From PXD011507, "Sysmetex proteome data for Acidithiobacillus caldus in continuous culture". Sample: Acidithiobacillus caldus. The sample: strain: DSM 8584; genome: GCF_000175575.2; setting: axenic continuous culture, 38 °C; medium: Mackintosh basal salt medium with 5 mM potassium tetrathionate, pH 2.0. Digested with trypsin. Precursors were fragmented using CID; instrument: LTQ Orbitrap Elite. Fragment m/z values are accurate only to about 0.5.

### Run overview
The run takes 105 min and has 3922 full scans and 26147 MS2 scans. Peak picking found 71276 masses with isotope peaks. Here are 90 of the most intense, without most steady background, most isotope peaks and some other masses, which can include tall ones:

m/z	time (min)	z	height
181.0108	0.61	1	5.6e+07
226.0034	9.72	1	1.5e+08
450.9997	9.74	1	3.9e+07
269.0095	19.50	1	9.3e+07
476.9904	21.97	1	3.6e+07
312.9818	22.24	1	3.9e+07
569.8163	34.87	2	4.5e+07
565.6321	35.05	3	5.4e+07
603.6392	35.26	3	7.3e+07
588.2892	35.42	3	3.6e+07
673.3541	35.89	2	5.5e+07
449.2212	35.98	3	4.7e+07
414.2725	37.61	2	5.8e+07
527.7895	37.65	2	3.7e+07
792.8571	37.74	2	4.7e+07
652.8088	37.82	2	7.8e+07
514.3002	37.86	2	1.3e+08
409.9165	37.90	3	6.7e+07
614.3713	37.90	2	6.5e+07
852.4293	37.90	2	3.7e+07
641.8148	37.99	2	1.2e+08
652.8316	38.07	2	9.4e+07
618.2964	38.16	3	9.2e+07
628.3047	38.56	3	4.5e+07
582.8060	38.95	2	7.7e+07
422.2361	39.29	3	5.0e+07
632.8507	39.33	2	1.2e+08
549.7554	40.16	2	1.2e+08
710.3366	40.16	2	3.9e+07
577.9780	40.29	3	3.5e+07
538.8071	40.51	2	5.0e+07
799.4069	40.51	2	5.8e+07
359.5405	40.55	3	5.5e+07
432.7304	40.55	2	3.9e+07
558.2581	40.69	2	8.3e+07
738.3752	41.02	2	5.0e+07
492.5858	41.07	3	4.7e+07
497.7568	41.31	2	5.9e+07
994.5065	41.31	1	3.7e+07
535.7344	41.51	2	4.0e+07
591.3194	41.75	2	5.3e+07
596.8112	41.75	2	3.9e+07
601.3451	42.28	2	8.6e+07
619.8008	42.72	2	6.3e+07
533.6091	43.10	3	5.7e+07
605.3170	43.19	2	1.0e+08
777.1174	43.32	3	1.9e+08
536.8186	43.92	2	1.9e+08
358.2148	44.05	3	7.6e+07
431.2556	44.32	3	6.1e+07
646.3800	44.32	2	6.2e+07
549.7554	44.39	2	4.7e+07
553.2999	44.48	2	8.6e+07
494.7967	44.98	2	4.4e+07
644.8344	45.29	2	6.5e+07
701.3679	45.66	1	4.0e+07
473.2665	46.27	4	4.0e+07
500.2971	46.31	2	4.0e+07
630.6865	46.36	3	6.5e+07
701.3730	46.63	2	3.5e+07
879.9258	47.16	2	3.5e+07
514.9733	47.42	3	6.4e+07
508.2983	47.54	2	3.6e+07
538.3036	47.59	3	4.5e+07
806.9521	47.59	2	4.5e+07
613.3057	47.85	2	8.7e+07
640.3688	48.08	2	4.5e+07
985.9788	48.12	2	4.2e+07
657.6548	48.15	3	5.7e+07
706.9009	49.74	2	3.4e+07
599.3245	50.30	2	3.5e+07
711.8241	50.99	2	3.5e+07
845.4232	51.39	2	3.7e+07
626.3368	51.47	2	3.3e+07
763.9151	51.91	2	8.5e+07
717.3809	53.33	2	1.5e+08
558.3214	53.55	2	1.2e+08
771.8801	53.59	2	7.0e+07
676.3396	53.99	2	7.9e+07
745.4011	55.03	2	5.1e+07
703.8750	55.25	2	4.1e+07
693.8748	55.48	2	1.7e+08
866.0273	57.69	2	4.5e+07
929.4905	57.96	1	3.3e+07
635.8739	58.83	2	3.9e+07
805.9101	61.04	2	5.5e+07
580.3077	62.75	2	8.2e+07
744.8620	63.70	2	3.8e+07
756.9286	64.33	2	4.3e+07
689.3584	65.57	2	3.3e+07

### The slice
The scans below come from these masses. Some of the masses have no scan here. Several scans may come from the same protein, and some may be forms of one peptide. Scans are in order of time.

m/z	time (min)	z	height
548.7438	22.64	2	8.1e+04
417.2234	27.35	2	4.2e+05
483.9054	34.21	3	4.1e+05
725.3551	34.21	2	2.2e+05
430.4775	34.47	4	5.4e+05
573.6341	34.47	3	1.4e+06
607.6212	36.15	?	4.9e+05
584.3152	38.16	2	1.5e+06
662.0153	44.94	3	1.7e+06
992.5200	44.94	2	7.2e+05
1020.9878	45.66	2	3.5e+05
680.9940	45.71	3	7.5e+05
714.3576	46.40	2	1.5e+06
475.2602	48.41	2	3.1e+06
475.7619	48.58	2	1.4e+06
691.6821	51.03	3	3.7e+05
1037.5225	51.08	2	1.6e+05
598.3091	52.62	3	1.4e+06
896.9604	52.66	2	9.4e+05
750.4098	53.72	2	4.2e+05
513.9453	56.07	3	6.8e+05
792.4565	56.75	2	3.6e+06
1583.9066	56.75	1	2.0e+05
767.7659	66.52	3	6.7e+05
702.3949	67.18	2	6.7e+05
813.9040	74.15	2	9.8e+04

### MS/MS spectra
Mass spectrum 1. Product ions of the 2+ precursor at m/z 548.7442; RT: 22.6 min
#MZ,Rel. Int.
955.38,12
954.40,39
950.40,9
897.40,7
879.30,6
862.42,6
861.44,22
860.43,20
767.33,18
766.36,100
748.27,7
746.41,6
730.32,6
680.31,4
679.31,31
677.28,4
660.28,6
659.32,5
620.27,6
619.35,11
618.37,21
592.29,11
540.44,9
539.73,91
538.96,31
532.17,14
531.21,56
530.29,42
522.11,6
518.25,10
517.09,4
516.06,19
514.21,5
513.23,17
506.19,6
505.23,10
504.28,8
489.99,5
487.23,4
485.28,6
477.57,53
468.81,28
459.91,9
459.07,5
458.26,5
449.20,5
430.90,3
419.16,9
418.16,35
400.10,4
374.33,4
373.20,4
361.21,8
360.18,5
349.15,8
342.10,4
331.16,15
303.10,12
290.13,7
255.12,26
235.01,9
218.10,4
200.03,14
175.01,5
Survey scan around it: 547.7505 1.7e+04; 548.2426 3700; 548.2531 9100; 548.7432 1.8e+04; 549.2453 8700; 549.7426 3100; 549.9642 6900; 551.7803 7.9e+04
Potential peptides: {"MTDMISGADR": "99%"}
From: Uncharacterized protein (BAE27_03105, A0A1E7YQB6)
Fragment matches: 175.01 (y1) | 290.13 (y2) | 361.21 (y3) | 418.16 (y4) | 505.23 (y5) | 618.37 (y6) | 592.29 (b5) | 679.31 (b6) | 487.23 (y5-H2O) | 331.16 (b3-NH3) | 539.73 (precursor-H2O(2+)) | 419.16 (y4 isotope) | 619.35 (y6 isotope) | 680.31 (b6 isotope)

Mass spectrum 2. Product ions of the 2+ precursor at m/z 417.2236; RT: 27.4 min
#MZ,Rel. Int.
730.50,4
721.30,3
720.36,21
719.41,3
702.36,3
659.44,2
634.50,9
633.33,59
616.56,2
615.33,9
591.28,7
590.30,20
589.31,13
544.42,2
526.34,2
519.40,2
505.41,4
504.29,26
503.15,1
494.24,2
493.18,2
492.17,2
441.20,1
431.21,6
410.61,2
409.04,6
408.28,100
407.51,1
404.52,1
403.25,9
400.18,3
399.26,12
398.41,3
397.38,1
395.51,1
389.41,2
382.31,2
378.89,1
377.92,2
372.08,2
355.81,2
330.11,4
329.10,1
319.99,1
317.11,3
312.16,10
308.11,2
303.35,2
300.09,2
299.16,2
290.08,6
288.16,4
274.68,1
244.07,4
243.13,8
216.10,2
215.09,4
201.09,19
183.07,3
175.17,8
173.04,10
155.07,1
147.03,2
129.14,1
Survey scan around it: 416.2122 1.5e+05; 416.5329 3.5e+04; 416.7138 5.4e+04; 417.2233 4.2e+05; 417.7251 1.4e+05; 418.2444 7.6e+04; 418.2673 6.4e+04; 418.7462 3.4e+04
Potential peptides: {"LSETLDR": "99%"}
From: Uncharacterized protein (BAE27_03725, A0A1E7YPW4)
Fragment matches: 175.17 (y1) | 290.08 (y2) | 403.25 (y3) | 504.29 (y4) | 633.33 (y5) | 720.36 (y6) | 201.09 (b2) | 330.11 (b3) | 431.21 (b4) | 544.42 (b5) | 659.44 (b6) | 615.33 (y5-H2O) | 702.36 (y6-H2O) | 183.07 (b2-H2O) | 312.16 (b3-H2O) | 173.04 (a2) | 408.28 (precursor-H2O(2+)) | 505.41 (y4 isotope) | 634.50 (y5 isotope) | 721.30 (y6 isotope)

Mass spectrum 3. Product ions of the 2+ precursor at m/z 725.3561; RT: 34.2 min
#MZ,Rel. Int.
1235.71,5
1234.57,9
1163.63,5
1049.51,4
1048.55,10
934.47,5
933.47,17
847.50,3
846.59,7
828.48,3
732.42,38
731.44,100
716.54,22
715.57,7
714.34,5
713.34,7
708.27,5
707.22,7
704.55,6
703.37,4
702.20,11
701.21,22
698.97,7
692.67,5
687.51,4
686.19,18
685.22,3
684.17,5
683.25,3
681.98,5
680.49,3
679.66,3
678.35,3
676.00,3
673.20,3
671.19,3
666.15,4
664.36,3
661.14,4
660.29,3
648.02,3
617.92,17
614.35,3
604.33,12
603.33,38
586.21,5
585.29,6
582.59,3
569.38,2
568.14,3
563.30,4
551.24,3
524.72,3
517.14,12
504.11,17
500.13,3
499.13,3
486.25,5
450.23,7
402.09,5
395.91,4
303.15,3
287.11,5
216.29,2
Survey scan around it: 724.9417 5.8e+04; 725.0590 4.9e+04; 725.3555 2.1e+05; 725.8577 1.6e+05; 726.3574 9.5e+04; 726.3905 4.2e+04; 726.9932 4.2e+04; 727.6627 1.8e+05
Potential peptides: {"SQADDSDPALFRK": "99%"}
From: Uncharacterized protein (BAE27_03725, A0A1E7YPW4)
Fragment matches: 303.15 (y2) | 450.23 (y3) | 563.30 (y4) | 731.44 (y6) | 846.59 (y7) | 933.47 (y8) | 1048.55 (y9) | 524.72 (y9(2+)) | 1163.63 (y10) | 1234.57 (y11) | 617.92 (y11(2+)) | 287.11 (b3) | 402.09 (b4) | 517.14 (b5) | 828.48 (y7-H2O) | 499.13 (b5-H2O) | 500.13 (b5-NH3) | 701.21 (b7-H2O) | 716.54 (precursor-H2O(2+)) | 732.42 (y6 isotope) | 847.50 (y7 isotope) | 934.47 (y8 isotope) | 1049.51 (y9 isotope) | 1235.71 (y11 isotope)

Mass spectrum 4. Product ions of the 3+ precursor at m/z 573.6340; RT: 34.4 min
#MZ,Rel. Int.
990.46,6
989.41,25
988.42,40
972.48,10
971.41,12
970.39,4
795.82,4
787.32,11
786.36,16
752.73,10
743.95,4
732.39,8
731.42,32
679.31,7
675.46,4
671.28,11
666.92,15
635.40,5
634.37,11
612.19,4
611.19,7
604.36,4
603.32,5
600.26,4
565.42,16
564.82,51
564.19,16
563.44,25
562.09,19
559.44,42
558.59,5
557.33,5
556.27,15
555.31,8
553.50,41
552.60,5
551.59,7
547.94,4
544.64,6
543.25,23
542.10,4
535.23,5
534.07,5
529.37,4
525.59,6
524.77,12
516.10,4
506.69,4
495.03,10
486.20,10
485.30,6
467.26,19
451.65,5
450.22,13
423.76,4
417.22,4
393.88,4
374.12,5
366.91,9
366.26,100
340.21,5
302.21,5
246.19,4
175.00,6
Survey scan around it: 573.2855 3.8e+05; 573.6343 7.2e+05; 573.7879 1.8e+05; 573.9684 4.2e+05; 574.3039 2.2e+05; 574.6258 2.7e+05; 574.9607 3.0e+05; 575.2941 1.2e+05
Against scan 3, the neutral mass is about 269.18 Da heavier. The peaks in common include that scan's y3, y4, y6 and y9(2+). Shifted by that mass: scan 3's b3 to 556.27 (b5 here), b4 to 671.28 (b6 here), b5 to 786.36 (b7 here).
Potential peptides: {"LRSQADDSDPALFRK": "99%"}
From: Uncharacterized protein (BAE27_03725, A0A1E7YPW4)
Fragment matches: 450.22 (y3) | 563.44 (y4) | 634.37 (y5) | 731.42 (y6) | 366.26 (y6(2+)) | 423.76 (y7(2+)) | 524.77 (y9(2+)) | 485.30 (b4) | 556.27 (b5) | 671.28 (b6) | 786.36 (b7) | 393.88 (b7(2+)) | 988.42 (b9) | 495.03 (b9(2+)) | 543.25 (b10(2+)) | 340.21 (b3-NH3) | 970.39 (b9-H2O) | 971.41 (b9-NH3) | 467.26 (y8(2+) or b4-H2O) | 486.20 (b9-NH3(2+) or b9-H2O(2+)) | 557.33 (b5 isotope) | 732.39 (y6 isotope) | 989.41 (b9 isotope)

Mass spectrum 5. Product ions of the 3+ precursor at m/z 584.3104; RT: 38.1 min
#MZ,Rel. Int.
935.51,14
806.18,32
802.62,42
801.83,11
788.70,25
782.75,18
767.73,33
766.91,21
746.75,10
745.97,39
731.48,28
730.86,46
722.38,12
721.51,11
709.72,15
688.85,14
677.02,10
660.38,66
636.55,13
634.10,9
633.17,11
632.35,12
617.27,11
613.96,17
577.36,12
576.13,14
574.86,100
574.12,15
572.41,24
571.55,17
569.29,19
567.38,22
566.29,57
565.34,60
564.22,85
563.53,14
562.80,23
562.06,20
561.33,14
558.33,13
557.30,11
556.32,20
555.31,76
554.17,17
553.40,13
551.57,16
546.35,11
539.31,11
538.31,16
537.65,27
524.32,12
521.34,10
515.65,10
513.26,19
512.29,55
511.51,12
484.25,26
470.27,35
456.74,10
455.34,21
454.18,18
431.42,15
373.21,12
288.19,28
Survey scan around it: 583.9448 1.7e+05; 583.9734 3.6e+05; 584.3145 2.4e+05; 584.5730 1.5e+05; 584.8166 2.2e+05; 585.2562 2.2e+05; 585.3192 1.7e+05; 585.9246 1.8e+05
Potential peptides: unknown

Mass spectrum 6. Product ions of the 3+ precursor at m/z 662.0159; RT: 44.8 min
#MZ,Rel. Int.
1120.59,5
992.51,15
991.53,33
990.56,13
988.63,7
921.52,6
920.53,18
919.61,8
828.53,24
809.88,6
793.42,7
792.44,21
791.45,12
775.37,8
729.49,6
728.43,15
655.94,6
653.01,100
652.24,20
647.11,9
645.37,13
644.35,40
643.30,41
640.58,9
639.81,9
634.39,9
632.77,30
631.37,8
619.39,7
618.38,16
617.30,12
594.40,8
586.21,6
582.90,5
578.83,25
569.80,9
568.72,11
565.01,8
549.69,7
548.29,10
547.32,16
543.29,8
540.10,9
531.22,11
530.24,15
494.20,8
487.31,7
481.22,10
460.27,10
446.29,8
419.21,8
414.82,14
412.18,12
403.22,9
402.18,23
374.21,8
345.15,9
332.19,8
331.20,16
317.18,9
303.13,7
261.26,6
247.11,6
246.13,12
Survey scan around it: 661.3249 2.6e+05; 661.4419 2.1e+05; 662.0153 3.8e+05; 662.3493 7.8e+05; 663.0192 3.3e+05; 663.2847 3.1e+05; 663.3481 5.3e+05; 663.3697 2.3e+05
Potential peptides: {"TAEQLREEGAAPAQIPFR": "85%"}
From: Glucose-6-phosphate isomerase (pgi, A0A1E7YYF4)
Fragment matches: 419.21 (y3) | 643.30 (y12(2+)) | 412.18 (b4-H2O) | 618.38 (b12-H2O(2+)) | 402.18 (y3-NH3 or a4) | 414.82 (b7(2+) or y7(2+)) | 578.83 (y11(2+) or b11(2+)) | 828.53 (y7 or b7)

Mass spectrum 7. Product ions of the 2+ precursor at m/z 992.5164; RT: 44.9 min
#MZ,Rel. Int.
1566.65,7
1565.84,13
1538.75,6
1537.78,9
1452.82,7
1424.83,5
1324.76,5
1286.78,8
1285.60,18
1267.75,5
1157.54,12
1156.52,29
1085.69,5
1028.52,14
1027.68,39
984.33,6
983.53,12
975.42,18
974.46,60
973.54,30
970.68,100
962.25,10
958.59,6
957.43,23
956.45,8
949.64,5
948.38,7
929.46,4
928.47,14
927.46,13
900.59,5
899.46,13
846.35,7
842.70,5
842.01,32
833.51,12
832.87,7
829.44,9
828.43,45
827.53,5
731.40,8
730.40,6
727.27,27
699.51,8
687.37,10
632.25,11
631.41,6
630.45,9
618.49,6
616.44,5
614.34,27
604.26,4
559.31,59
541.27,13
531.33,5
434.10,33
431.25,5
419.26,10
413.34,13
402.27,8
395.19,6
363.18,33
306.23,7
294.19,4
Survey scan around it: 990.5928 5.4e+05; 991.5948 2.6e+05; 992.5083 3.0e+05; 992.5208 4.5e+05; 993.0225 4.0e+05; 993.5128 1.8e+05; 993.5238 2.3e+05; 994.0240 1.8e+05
Potential peptides: {"TAEQLREEGAAPAQIPFR": "99%"}
From: Glucose-6-phosphate isomerase (pgi, A0A1E7YYF4)
Fragment matches: 419.26 (y3) | 731.40 (y6) | 899.46 (y8) | 970.68 (y9) | 1027.68 (y10) | 1285.60 (y12) | 842.01 (y15(2+)) | 699.51 (b6) | 957.43 (b8) | 1085.69 (b10) | 1324.76 (b13) | 1452.82 (b14) | 1565.84 (b15) | 1267.75 (y12-H2O) | 832.87 (y15-H2O(2+)) | 402.27 (y3-NH3 or a4) | 828.43 (y7 or b7) | 1156.52 (b11 or y11) | 1537.78 (y14-NH3 or a15) | 983.53 (precursor-H2O(2+)) | 900.59 (y8 isotope) | 958.59 (b8 isotope) | 1028.52 (y10 isotope) | 1286.78 (y12 isotope) | 1566.65 (b15 isotope)

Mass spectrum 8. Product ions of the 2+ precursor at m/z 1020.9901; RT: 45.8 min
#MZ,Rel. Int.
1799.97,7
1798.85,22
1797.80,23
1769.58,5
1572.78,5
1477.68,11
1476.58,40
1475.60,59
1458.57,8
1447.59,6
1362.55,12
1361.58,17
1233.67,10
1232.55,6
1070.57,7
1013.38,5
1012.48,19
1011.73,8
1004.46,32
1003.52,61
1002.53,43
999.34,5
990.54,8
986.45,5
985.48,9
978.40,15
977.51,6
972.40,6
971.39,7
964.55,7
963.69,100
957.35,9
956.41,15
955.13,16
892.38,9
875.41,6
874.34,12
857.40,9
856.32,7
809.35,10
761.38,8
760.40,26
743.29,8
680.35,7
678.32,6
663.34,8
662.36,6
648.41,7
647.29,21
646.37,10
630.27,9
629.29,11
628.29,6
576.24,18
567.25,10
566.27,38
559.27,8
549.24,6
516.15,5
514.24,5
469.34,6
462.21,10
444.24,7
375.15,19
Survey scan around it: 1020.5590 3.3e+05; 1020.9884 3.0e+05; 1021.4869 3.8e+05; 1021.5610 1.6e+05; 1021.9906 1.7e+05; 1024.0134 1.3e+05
Potential peptides: {"DRATYAMFNYQNPPQPK": "99%"}
From: Pyridine nucleotide-disulfide oxidoreductase (BAE27_14020, A0A1E7YZ70)
Fragment matches: 469.34 (y4) | 566.27 (y5) | 680.35 (y6) | 971.39 (y8) | 1232.55 (y10) | 963.69 (y16(2+)) | 444.24 (b4) | 678.32 (b6) | 809.35 (b7) | 956.41 (b8) | 1070.57 (b9) | 1233.67 (b10) | 1361.58 (b11) | 1475.60 (b12) | 1572.78 (b13) | 1797.80 (b15) | 549.24 (y5-NH3) | 662.36 (y6-H2O) | 663.34 (y6-NH3) | 1458.57 (b12-NH3) | 1447.59 (a12) | 1011.73 (precursor-H2O(2+)) | 567.25 (y5 isotope) | 957.35 (b8 isotope) | 1362.55 (b11 isotope) | 1476.58 (b12 isotope) | 1798.85 (b15 isotope)

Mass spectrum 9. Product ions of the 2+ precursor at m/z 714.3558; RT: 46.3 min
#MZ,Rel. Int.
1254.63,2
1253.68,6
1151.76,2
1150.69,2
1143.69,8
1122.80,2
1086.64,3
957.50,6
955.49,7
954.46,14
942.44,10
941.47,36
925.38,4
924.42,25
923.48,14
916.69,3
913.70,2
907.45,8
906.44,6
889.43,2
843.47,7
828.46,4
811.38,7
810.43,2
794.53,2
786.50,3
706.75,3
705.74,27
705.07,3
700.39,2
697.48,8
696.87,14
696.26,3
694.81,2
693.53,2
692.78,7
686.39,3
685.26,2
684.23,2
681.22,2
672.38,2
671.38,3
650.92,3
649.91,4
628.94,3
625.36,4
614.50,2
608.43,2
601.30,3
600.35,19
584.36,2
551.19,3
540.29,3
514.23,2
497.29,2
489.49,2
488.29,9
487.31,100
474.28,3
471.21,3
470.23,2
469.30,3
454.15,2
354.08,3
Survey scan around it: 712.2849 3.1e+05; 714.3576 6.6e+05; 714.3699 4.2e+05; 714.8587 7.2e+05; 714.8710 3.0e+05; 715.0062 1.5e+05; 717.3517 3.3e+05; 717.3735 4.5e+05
Potential peptides: {"NGLGENGWIPTNR": "99%"}
From: Pyridine nucleotide-disulfide oxidoreductase (BAE27_14020, A0A1E7YZ70)
Fragment matches: 487.31 (y4) | 600.35 (y5) | 786.50 (y6) | 843.47 (y7) | 957.50 (y8) | 1086.64 (y9) | 1143.69 (y10) | 628.94 (y11(2+)) | 471.21 (b5) | 828.46 (b8) | 941.47 (b9) | 1253.68 (b12) | 469.30 (y4-H2O) | 454.15 (b5-NH3) | 625.36 (b7-NH3) | 810.43 (b8-H2O) | 811.38 (b8-NH3) | 923.48 (b9-H2O) | 924.42 (b9-NH3) | 488.29 (y4 isotope) | 601.30 (y5 isotope) | 925.38 (b9-NH3 isotope) | 942.44 (b9 isotope) | 1254.63 (b12 isotope)

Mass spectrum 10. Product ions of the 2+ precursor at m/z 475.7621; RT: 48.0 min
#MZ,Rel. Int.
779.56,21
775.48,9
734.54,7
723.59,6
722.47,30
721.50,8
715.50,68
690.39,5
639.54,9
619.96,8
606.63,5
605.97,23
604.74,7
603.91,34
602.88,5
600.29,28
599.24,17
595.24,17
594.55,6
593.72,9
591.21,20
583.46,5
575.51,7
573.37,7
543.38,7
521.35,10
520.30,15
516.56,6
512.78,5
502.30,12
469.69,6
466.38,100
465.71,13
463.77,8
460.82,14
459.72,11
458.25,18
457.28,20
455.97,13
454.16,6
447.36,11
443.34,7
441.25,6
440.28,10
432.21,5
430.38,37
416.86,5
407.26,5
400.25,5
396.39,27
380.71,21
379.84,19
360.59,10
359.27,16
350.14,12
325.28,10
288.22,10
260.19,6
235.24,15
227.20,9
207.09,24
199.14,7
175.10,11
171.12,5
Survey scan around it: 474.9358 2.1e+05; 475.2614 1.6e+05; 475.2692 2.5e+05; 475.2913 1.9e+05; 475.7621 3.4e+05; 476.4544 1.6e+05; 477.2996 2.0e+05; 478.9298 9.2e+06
Potential peptides: {"SFDGLAALR with an M+1 precursor": "99%"}
From: Uncharacterized protein (BAE27_03725, A0A1E7YPW4)
Fragment matches: 175.10 (y1) | 288.22 (y2) | 359.27 (y3) | 430.38 (y4) | 543.38 (y5) | 600.29 (y6) | 715.50 (y7) | 235.24 (b2) | 350.14 (b3) | 407.26 (b4) | 520.30 (b5) | 591.21 (b6) | 775.48 (b8) | 583.46 (y6-NH3) | 502.30 (b5-H2O) | 573.37 (b6-H2O) | 207.09 (a2) | 466.38 (precursor-H2O(2+))

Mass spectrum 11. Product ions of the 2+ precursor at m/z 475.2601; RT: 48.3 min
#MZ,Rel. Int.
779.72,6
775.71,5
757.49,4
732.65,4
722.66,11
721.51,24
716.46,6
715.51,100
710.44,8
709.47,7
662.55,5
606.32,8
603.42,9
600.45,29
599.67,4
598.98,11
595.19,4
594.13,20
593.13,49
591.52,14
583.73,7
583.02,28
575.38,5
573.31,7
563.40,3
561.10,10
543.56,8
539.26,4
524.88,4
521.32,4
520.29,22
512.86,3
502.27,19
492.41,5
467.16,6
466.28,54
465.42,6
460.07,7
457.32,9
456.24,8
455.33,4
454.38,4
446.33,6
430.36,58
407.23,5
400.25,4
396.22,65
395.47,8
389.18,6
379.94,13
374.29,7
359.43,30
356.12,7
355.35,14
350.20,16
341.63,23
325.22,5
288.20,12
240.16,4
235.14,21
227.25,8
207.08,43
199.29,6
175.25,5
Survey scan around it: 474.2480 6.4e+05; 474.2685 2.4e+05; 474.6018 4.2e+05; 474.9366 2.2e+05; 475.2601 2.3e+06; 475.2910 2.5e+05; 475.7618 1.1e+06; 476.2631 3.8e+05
Potential peptides: {"SFDGLAALR": "99%"}
From: Uncharacterized protein (BAE27_03725, A0A1E7YPW4)
Fragment matches: 175.25 (y1) | 288.20 (y2) | 359.43 (y3) | 430.36 (y4) | 543.56 (y5) | 600.45 (y6) | 715.51 (y7) | 235.14 (b2) | 350.20 (b3) | 407.23 (b4) | 520.29 (b5) | 389.18 (b4-H2O) | 502.27 (b5-H2O) | 573.31 (b6-H2O) | 757.49 (b8-H2O) | 207.08 (a2) | 466.28 (precursor-H2O(2+)) | 521.32 (b5 isotope) | 716.46 (y7 isotope)

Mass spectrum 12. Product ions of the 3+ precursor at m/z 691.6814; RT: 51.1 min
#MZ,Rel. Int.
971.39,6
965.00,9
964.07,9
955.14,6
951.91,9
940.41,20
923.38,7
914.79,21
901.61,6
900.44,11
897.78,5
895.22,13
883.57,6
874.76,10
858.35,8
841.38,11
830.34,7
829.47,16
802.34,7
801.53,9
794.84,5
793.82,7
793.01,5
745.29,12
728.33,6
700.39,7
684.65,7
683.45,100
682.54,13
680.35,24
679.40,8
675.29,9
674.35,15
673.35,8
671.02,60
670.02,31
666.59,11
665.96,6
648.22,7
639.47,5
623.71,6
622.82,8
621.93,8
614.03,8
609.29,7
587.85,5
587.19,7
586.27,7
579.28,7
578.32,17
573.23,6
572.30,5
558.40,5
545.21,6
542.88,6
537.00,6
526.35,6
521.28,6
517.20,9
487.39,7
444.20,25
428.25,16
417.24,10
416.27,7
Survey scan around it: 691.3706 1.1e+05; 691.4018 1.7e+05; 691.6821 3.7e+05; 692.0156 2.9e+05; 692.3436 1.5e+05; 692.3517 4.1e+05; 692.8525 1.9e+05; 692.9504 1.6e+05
Potential peptides: {"AGSTAHFEAETAAENVAAVVK": "99%"}
From: Pyridine nucleotide-disulfide oxidoreductase (BAE27_14020, A0A1E7YZ70)
Fragment matches: 416.27 (y4) | 487.39 (y5) | 700.39 (y7) | 900.44 (y9) | 537.00 (y11(2+)) | 801.53 (b8) | 622.82 (b13(2+)) | 914.79 (b19(2+)) | 683.45 (y7-NH3) | 578.32 (b12-H2O(2+)) | 829.47 (y8 or b17(2+)) | 964.07 (b20(2+) or y19-H2O(2+)) | 684.65 (y7-NH3 isotope) | 901.61 (y9 isotope)

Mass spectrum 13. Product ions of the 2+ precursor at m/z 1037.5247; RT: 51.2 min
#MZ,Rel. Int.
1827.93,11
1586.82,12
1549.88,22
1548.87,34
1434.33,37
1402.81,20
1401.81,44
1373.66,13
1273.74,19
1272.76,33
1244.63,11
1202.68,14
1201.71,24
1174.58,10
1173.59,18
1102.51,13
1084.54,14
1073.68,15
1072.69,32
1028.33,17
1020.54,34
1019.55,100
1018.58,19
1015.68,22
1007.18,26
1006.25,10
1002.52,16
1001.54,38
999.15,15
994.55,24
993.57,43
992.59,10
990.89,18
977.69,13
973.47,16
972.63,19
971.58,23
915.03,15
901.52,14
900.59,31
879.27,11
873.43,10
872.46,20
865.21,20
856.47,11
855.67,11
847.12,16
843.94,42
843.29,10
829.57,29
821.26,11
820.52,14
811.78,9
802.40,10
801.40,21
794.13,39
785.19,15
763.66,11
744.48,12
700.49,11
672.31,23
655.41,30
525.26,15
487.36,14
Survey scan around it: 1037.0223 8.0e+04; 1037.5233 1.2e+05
Potential peptides: {"AGSTAHFEAETAAENVAAVVK with an M+1 precursor": "99%"}
From: Pyridine nucleotide-disulfide oxidoreductase (BAE27_14020, A0A1E7YZ70)
Fragment matches: 487.36 (y5) | 700.49 (y7) | 829.57 (y8) | 900.59 (y9) | 971.58 (y10) | 1072.69 (y11) | 1201.71 (y12) | 1272.76 (y13) | 1401.81 (y14) | 1548.87 (y15) | 879.27 (y17(2+)) | 525.26 (b6) | 672.31 (b7) | 801.40 (b8) | 872.46 (b9) | 1001.54 (b10) | 1102.51 (b11) | 1173.59 (b12) | 1244.63 (b13) | 1373.66 (b14) | 744.48 (b15(2+)) | 1586.82 (b16) | 794.13 (b16(2+)) | 865.21 (b18(2+)) | 1827.93 (b19) | 1084.54 (b11-H2O) | 1028.33 (precursor-H2O(2+)) | 802.40 (b8 isotope) | 873.43 (b9 isotope) | 901.52 (y9 isotope) | 1002.52 (b10 isotope) | 1073.68 (y11 isotope) | 1174.58 (b12 isotope) | 1202.68 (y12 isotope) | 1273.74 (y13 isotope) | 1402.81 (y14 isotope) | 1549.88 (y15 isotope)

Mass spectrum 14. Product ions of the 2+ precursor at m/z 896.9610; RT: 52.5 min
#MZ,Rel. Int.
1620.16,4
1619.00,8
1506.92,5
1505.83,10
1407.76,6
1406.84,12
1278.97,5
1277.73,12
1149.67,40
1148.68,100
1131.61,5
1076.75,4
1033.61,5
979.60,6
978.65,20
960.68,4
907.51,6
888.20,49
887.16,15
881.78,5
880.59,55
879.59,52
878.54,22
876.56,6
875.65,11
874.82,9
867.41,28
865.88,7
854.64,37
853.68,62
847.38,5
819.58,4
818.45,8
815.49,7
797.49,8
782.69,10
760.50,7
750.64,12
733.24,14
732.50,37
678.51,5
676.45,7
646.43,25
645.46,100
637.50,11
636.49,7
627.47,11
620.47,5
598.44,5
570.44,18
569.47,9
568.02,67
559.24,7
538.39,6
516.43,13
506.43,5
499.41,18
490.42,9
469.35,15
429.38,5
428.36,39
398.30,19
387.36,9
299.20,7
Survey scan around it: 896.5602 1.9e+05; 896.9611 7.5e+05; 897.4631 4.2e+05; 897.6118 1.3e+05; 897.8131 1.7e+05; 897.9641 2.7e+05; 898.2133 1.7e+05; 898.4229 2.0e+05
Potential peptides: {"LSETLDRAFDEEVIR": "99%"}
From: Uncharacterized protein (BAE27_03725, A0A1E7YPW4)
Fragment matches: 387.36 (y3) | 516.43 (y4) | 645.46 (y5) | 760.50 (y6) | 907.51 (y7) | 978.65 (y8) | 568.02 (y9(2+)) | 732.50 (y12(2+)) | 815.49 (b7) | 1033.61 (b9) | 1148.68 (b10) | 1277.73 (b11) | 1406.84 (b12) | 1505.83 (b13) | 1619.00 (b14) | 499.41 (y4-NH3) | 627.47 (y5-H2O) | 960.68 (y8-H2O) | 797.49 (b7-H2O) | 1131.61 (b10-NH3) | 888.20 (precursor-H2O(2+)) | 646.43 (y5 isotope) | 979.60 (y8 isotope) | 1149.67 (b10 isotope) | 1407.76 (b12 isotope) | 1506.92 (b13 isotope) | 1620.16 (b14 isotope)

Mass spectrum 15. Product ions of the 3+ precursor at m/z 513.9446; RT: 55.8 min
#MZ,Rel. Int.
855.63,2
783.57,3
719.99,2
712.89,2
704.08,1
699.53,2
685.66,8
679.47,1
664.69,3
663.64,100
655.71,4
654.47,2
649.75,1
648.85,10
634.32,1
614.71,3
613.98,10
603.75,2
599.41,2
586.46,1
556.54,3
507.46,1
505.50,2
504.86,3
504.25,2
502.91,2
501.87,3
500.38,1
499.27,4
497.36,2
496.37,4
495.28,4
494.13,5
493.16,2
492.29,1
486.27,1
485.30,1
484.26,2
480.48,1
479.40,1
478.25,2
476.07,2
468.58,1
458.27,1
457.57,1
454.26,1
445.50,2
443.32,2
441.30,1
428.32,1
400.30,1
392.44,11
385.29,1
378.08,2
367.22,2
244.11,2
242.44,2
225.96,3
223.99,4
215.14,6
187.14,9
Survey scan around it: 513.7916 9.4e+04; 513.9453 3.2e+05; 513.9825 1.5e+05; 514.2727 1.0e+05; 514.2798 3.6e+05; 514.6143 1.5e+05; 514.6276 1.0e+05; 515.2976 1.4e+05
Potential peptides: {"TLVDLATWQDLHK": "50%"}
From: Glucose-6-phosphate isomerase (pgi, A0A1E7YYF4), if the peptide is right
Fragment matches: 556.54 (y9(2+)) | 613.98 (y10(2+)) | 663.64 (y11(2+)) | 719.99 (y12(2+)) | 215.14 (b2) | 187.14 (a2)

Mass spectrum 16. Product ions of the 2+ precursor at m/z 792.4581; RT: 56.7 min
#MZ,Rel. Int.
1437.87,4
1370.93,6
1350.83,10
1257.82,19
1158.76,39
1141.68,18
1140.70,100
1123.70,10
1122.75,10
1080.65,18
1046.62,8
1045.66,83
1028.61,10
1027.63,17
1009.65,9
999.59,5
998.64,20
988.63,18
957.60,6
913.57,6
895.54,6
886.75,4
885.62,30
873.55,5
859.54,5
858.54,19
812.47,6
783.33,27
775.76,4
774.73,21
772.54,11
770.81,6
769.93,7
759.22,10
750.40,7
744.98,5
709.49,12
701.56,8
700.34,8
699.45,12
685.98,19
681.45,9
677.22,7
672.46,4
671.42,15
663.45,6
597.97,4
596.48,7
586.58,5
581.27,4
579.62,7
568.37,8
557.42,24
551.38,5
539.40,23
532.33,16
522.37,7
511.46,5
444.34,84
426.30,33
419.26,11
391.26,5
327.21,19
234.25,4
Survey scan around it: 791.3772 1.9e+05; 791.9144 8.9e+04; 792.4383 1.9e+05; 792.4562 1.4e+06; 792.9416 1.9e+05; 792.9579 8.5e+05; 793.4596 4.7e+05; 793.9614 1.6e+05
Potential peptides: {"NVIVLGDTTNLPISK": "99%"}
From: Pyridine nucleotide-disulfide oxidoreductase (BAE27_14020, A0A1E7YZ70)
Fragment matches: 234.25 (y2) | 444.34 (y4) | 557.42 (y5) | 671.42 (y6) | 772.54 (y7) | 873.55 (y8) | 988.63 (y9) | 1045.66 (y10) | 1158.76 (y11) | 1257.82 (y12) | 1370.93 (y13) | 685.98 (y13(2+)) | 327.21 (b3) | 426.30 (b4) | 539.40 (b5) | 596.48 (b6) | 812.47 (b8) | 913.57 (b9) | 1027.63 (b10) | 1140.70 (b11) | 1350.83 (b13) | 1437.87 (b14) | 522.37 (b5-NH3) | 895.54 (b9-H2O) | 1009.65 (b10-H2O) | 1122.75 (b11-H2O) | 511.46 (a5) | 568.37 (a6) | 885.62 (a9) | 783.33 (precursor-H2O(2+)) | 672.46 (y6 isotope) | 1046.62 (y10 isotope)

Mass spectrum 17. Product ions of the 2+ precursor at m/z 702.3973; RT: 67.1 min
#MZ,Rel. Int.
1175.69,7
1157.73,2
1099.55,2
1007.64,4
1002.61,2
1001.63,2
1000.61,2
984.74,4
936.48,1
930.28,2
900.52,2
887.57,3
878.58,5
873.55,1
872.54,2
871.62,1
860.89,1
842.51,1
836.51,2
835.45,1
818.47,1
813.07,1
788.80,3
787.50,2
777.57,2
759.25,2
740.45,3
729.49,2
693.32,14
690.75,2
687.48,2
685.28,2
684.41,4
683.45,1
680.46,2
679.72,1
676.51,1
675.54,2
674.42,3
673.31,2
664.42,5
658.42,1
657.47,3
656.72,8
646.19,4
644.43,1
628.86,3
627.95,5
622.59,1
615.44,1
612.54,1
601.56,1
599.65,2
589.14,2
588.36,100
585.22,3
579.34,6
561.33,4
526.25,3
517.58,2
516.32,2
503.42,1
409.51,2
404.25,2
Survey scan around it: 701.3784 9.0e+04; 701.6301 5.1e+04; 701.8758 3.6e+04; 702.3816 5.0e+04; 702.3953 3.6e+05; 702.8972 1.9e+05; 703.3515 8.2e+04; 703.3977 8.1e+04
Potential peptides: {"LDPAETLFIVASK": "99%"}
From: Glucose-6-phosphate isomerase (pgi, A0A1E7YYF4)
Fragment matches: 404.25 (y4) | 664.42 (y6) | 777.57 (y7) | 878.58 (y8) | 1007.64 (y9) | 1175.69 (y11) | 588.36 (y11(2+)) | 526.25 (b5) | 740.45 (b7) | 887.57 (b8) | 693.32 (precursor-H2O(2+))

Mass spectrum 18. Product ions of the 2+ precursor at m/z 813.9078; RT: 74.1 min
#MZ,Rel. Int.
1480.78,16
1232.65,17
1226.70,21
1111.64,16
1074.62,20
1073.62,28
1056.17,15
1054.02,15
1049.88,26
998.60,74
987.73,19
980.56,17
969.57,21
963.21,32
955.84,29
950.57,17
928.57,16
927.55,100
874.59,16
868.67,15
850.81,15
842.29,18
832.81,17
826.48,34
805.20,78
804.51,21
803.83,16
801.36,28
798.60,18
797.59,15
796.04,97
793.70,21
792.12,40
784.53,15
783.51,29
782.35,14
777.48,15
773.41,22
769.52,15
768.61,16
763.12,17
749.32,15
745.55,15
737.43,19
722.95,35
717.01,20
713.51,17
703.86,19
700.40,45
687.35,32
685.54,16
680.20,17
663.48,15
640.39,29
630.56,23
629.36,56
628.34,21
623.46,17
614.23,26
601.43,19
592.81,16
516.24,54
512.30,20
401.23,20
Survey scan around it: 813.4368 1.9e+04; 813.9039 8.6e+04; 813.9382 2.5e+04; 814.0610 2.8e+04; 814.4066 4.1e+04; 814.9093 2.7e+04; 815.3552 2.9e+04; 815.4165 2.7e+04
Potential peptides: no reliable match

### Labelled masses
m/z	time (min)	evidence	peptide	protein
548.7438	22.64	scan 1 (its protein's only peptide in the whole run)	MTDMISGADR	Uncharacterized protein (A0A1E7YQB6) (rests on one peptide)
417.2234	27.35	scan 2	LSETLDR	Uncharacterized protein (A0A1E7YPW4)
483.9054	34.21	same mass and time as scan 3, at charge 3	SQADDSDPALFRK	Uncharacterized protein (A0A1E7YPW4)
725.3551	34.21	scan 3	SQADDSDPALFRK	Uncharacterized protein (A0A1E7YPW4)
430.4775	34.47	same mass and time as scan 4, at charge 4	LRSQADDSDPALFRK	Uncharacterized protein (A0A1E7YPW4)
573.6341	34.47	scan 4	LRSQADDSDPALFRK	Uncharacterized protein (A0A1E7YPW4)
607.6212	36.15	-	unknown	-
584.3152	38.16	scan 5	unknown	-
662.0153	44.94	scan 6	TAEQLREEGAAPAQIPFR	pgi
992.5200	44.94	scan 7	TAEQLREEGAAPAQIPFR	pgi
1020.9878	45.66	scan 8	DRATYAMFNYQNPPQPK	Pyridine nucleotide-disulfide oxidoreductase (A0A1E7YZ70)
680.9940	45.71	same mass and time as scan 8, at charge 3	DRATYAMFNYQNPPQPK	Pyridine nucleotide-disulfide oxidoreductase (A0A1E7YZ70)
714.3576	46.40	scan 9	NGLGENGWIPTNR	Pyridine nucleotide-disulfide oxidoreductase (A0A1E7YZ70)
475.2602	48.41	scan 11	SFDGLAALR	Uncharacterized protein (A0A1E7YPW4)
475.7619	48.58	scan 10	SFDGLAALR with an M+1 precursor	Uncharacterized protein (A0A1E7YPW4)
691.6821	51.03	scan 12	AGSTAHFEAETAAENVAAVVK	Pyridine nucleotide-disulfide oxidoreductase (A0A1E7YZ70)
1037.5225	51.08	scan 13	AGSTAHFEAETAAENVAAVVK with an M+1 precursor	Pyridine nucleotide-disulfide oxidoreductase (A0A1E7YZ70)
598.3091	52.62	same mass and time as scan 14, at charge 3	LSETLDRAFDEEVIR	Uncharacterized protein (A0A1E7YPW4)
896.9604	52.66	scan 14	LSETLDRAFDEEVIR	Uncharacterized protein (A0A1E7YPW4)
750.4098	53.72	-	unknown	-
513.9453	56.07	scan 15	TLVDLATWQDLHK (uncertain)	pgi, if the peptide is right
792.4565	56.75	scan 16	NVIVLGDTTNLPISK	Pyridine nucleotide-disulfide oxidoreductase (A0A1E7YZ70)
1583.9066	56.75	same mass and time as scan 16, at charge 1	NVIVLGDTTNLPISK	Pyridine nucleotide-disulfide oxidoreductase (A0A1E7YZ70)
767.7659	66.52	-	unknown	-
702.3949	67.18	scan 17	LDPAETLFIVASK	pgi
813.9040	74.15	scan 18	unknown	-

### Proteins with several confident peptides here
- Scans 2, 3, 4, 10, 11 and 14: 5 peptides of Uncharacterized protein (BAE27_03725, A0A1E7YPW4). These scans cover residues 66-89 and 93-107 of its 114 residues.
- Scans 6, 7 and 17: 2 peptides of Glucose-6-phosphate isomerase (pgi, A0A1E7YYF4). These scans cover residues 196-208 and 435-452 of its 540 residues. Scan 15 may belong here too.
- Scans 8, 9, 12, 13 and 16: 4 peptides of Pyridine nucleotide-disulfide oxidoreductase (BAE27_14020, A0A1E7YZ70). These scans cover residues 258-270, 282-317 and 338-354 of its 379 residues.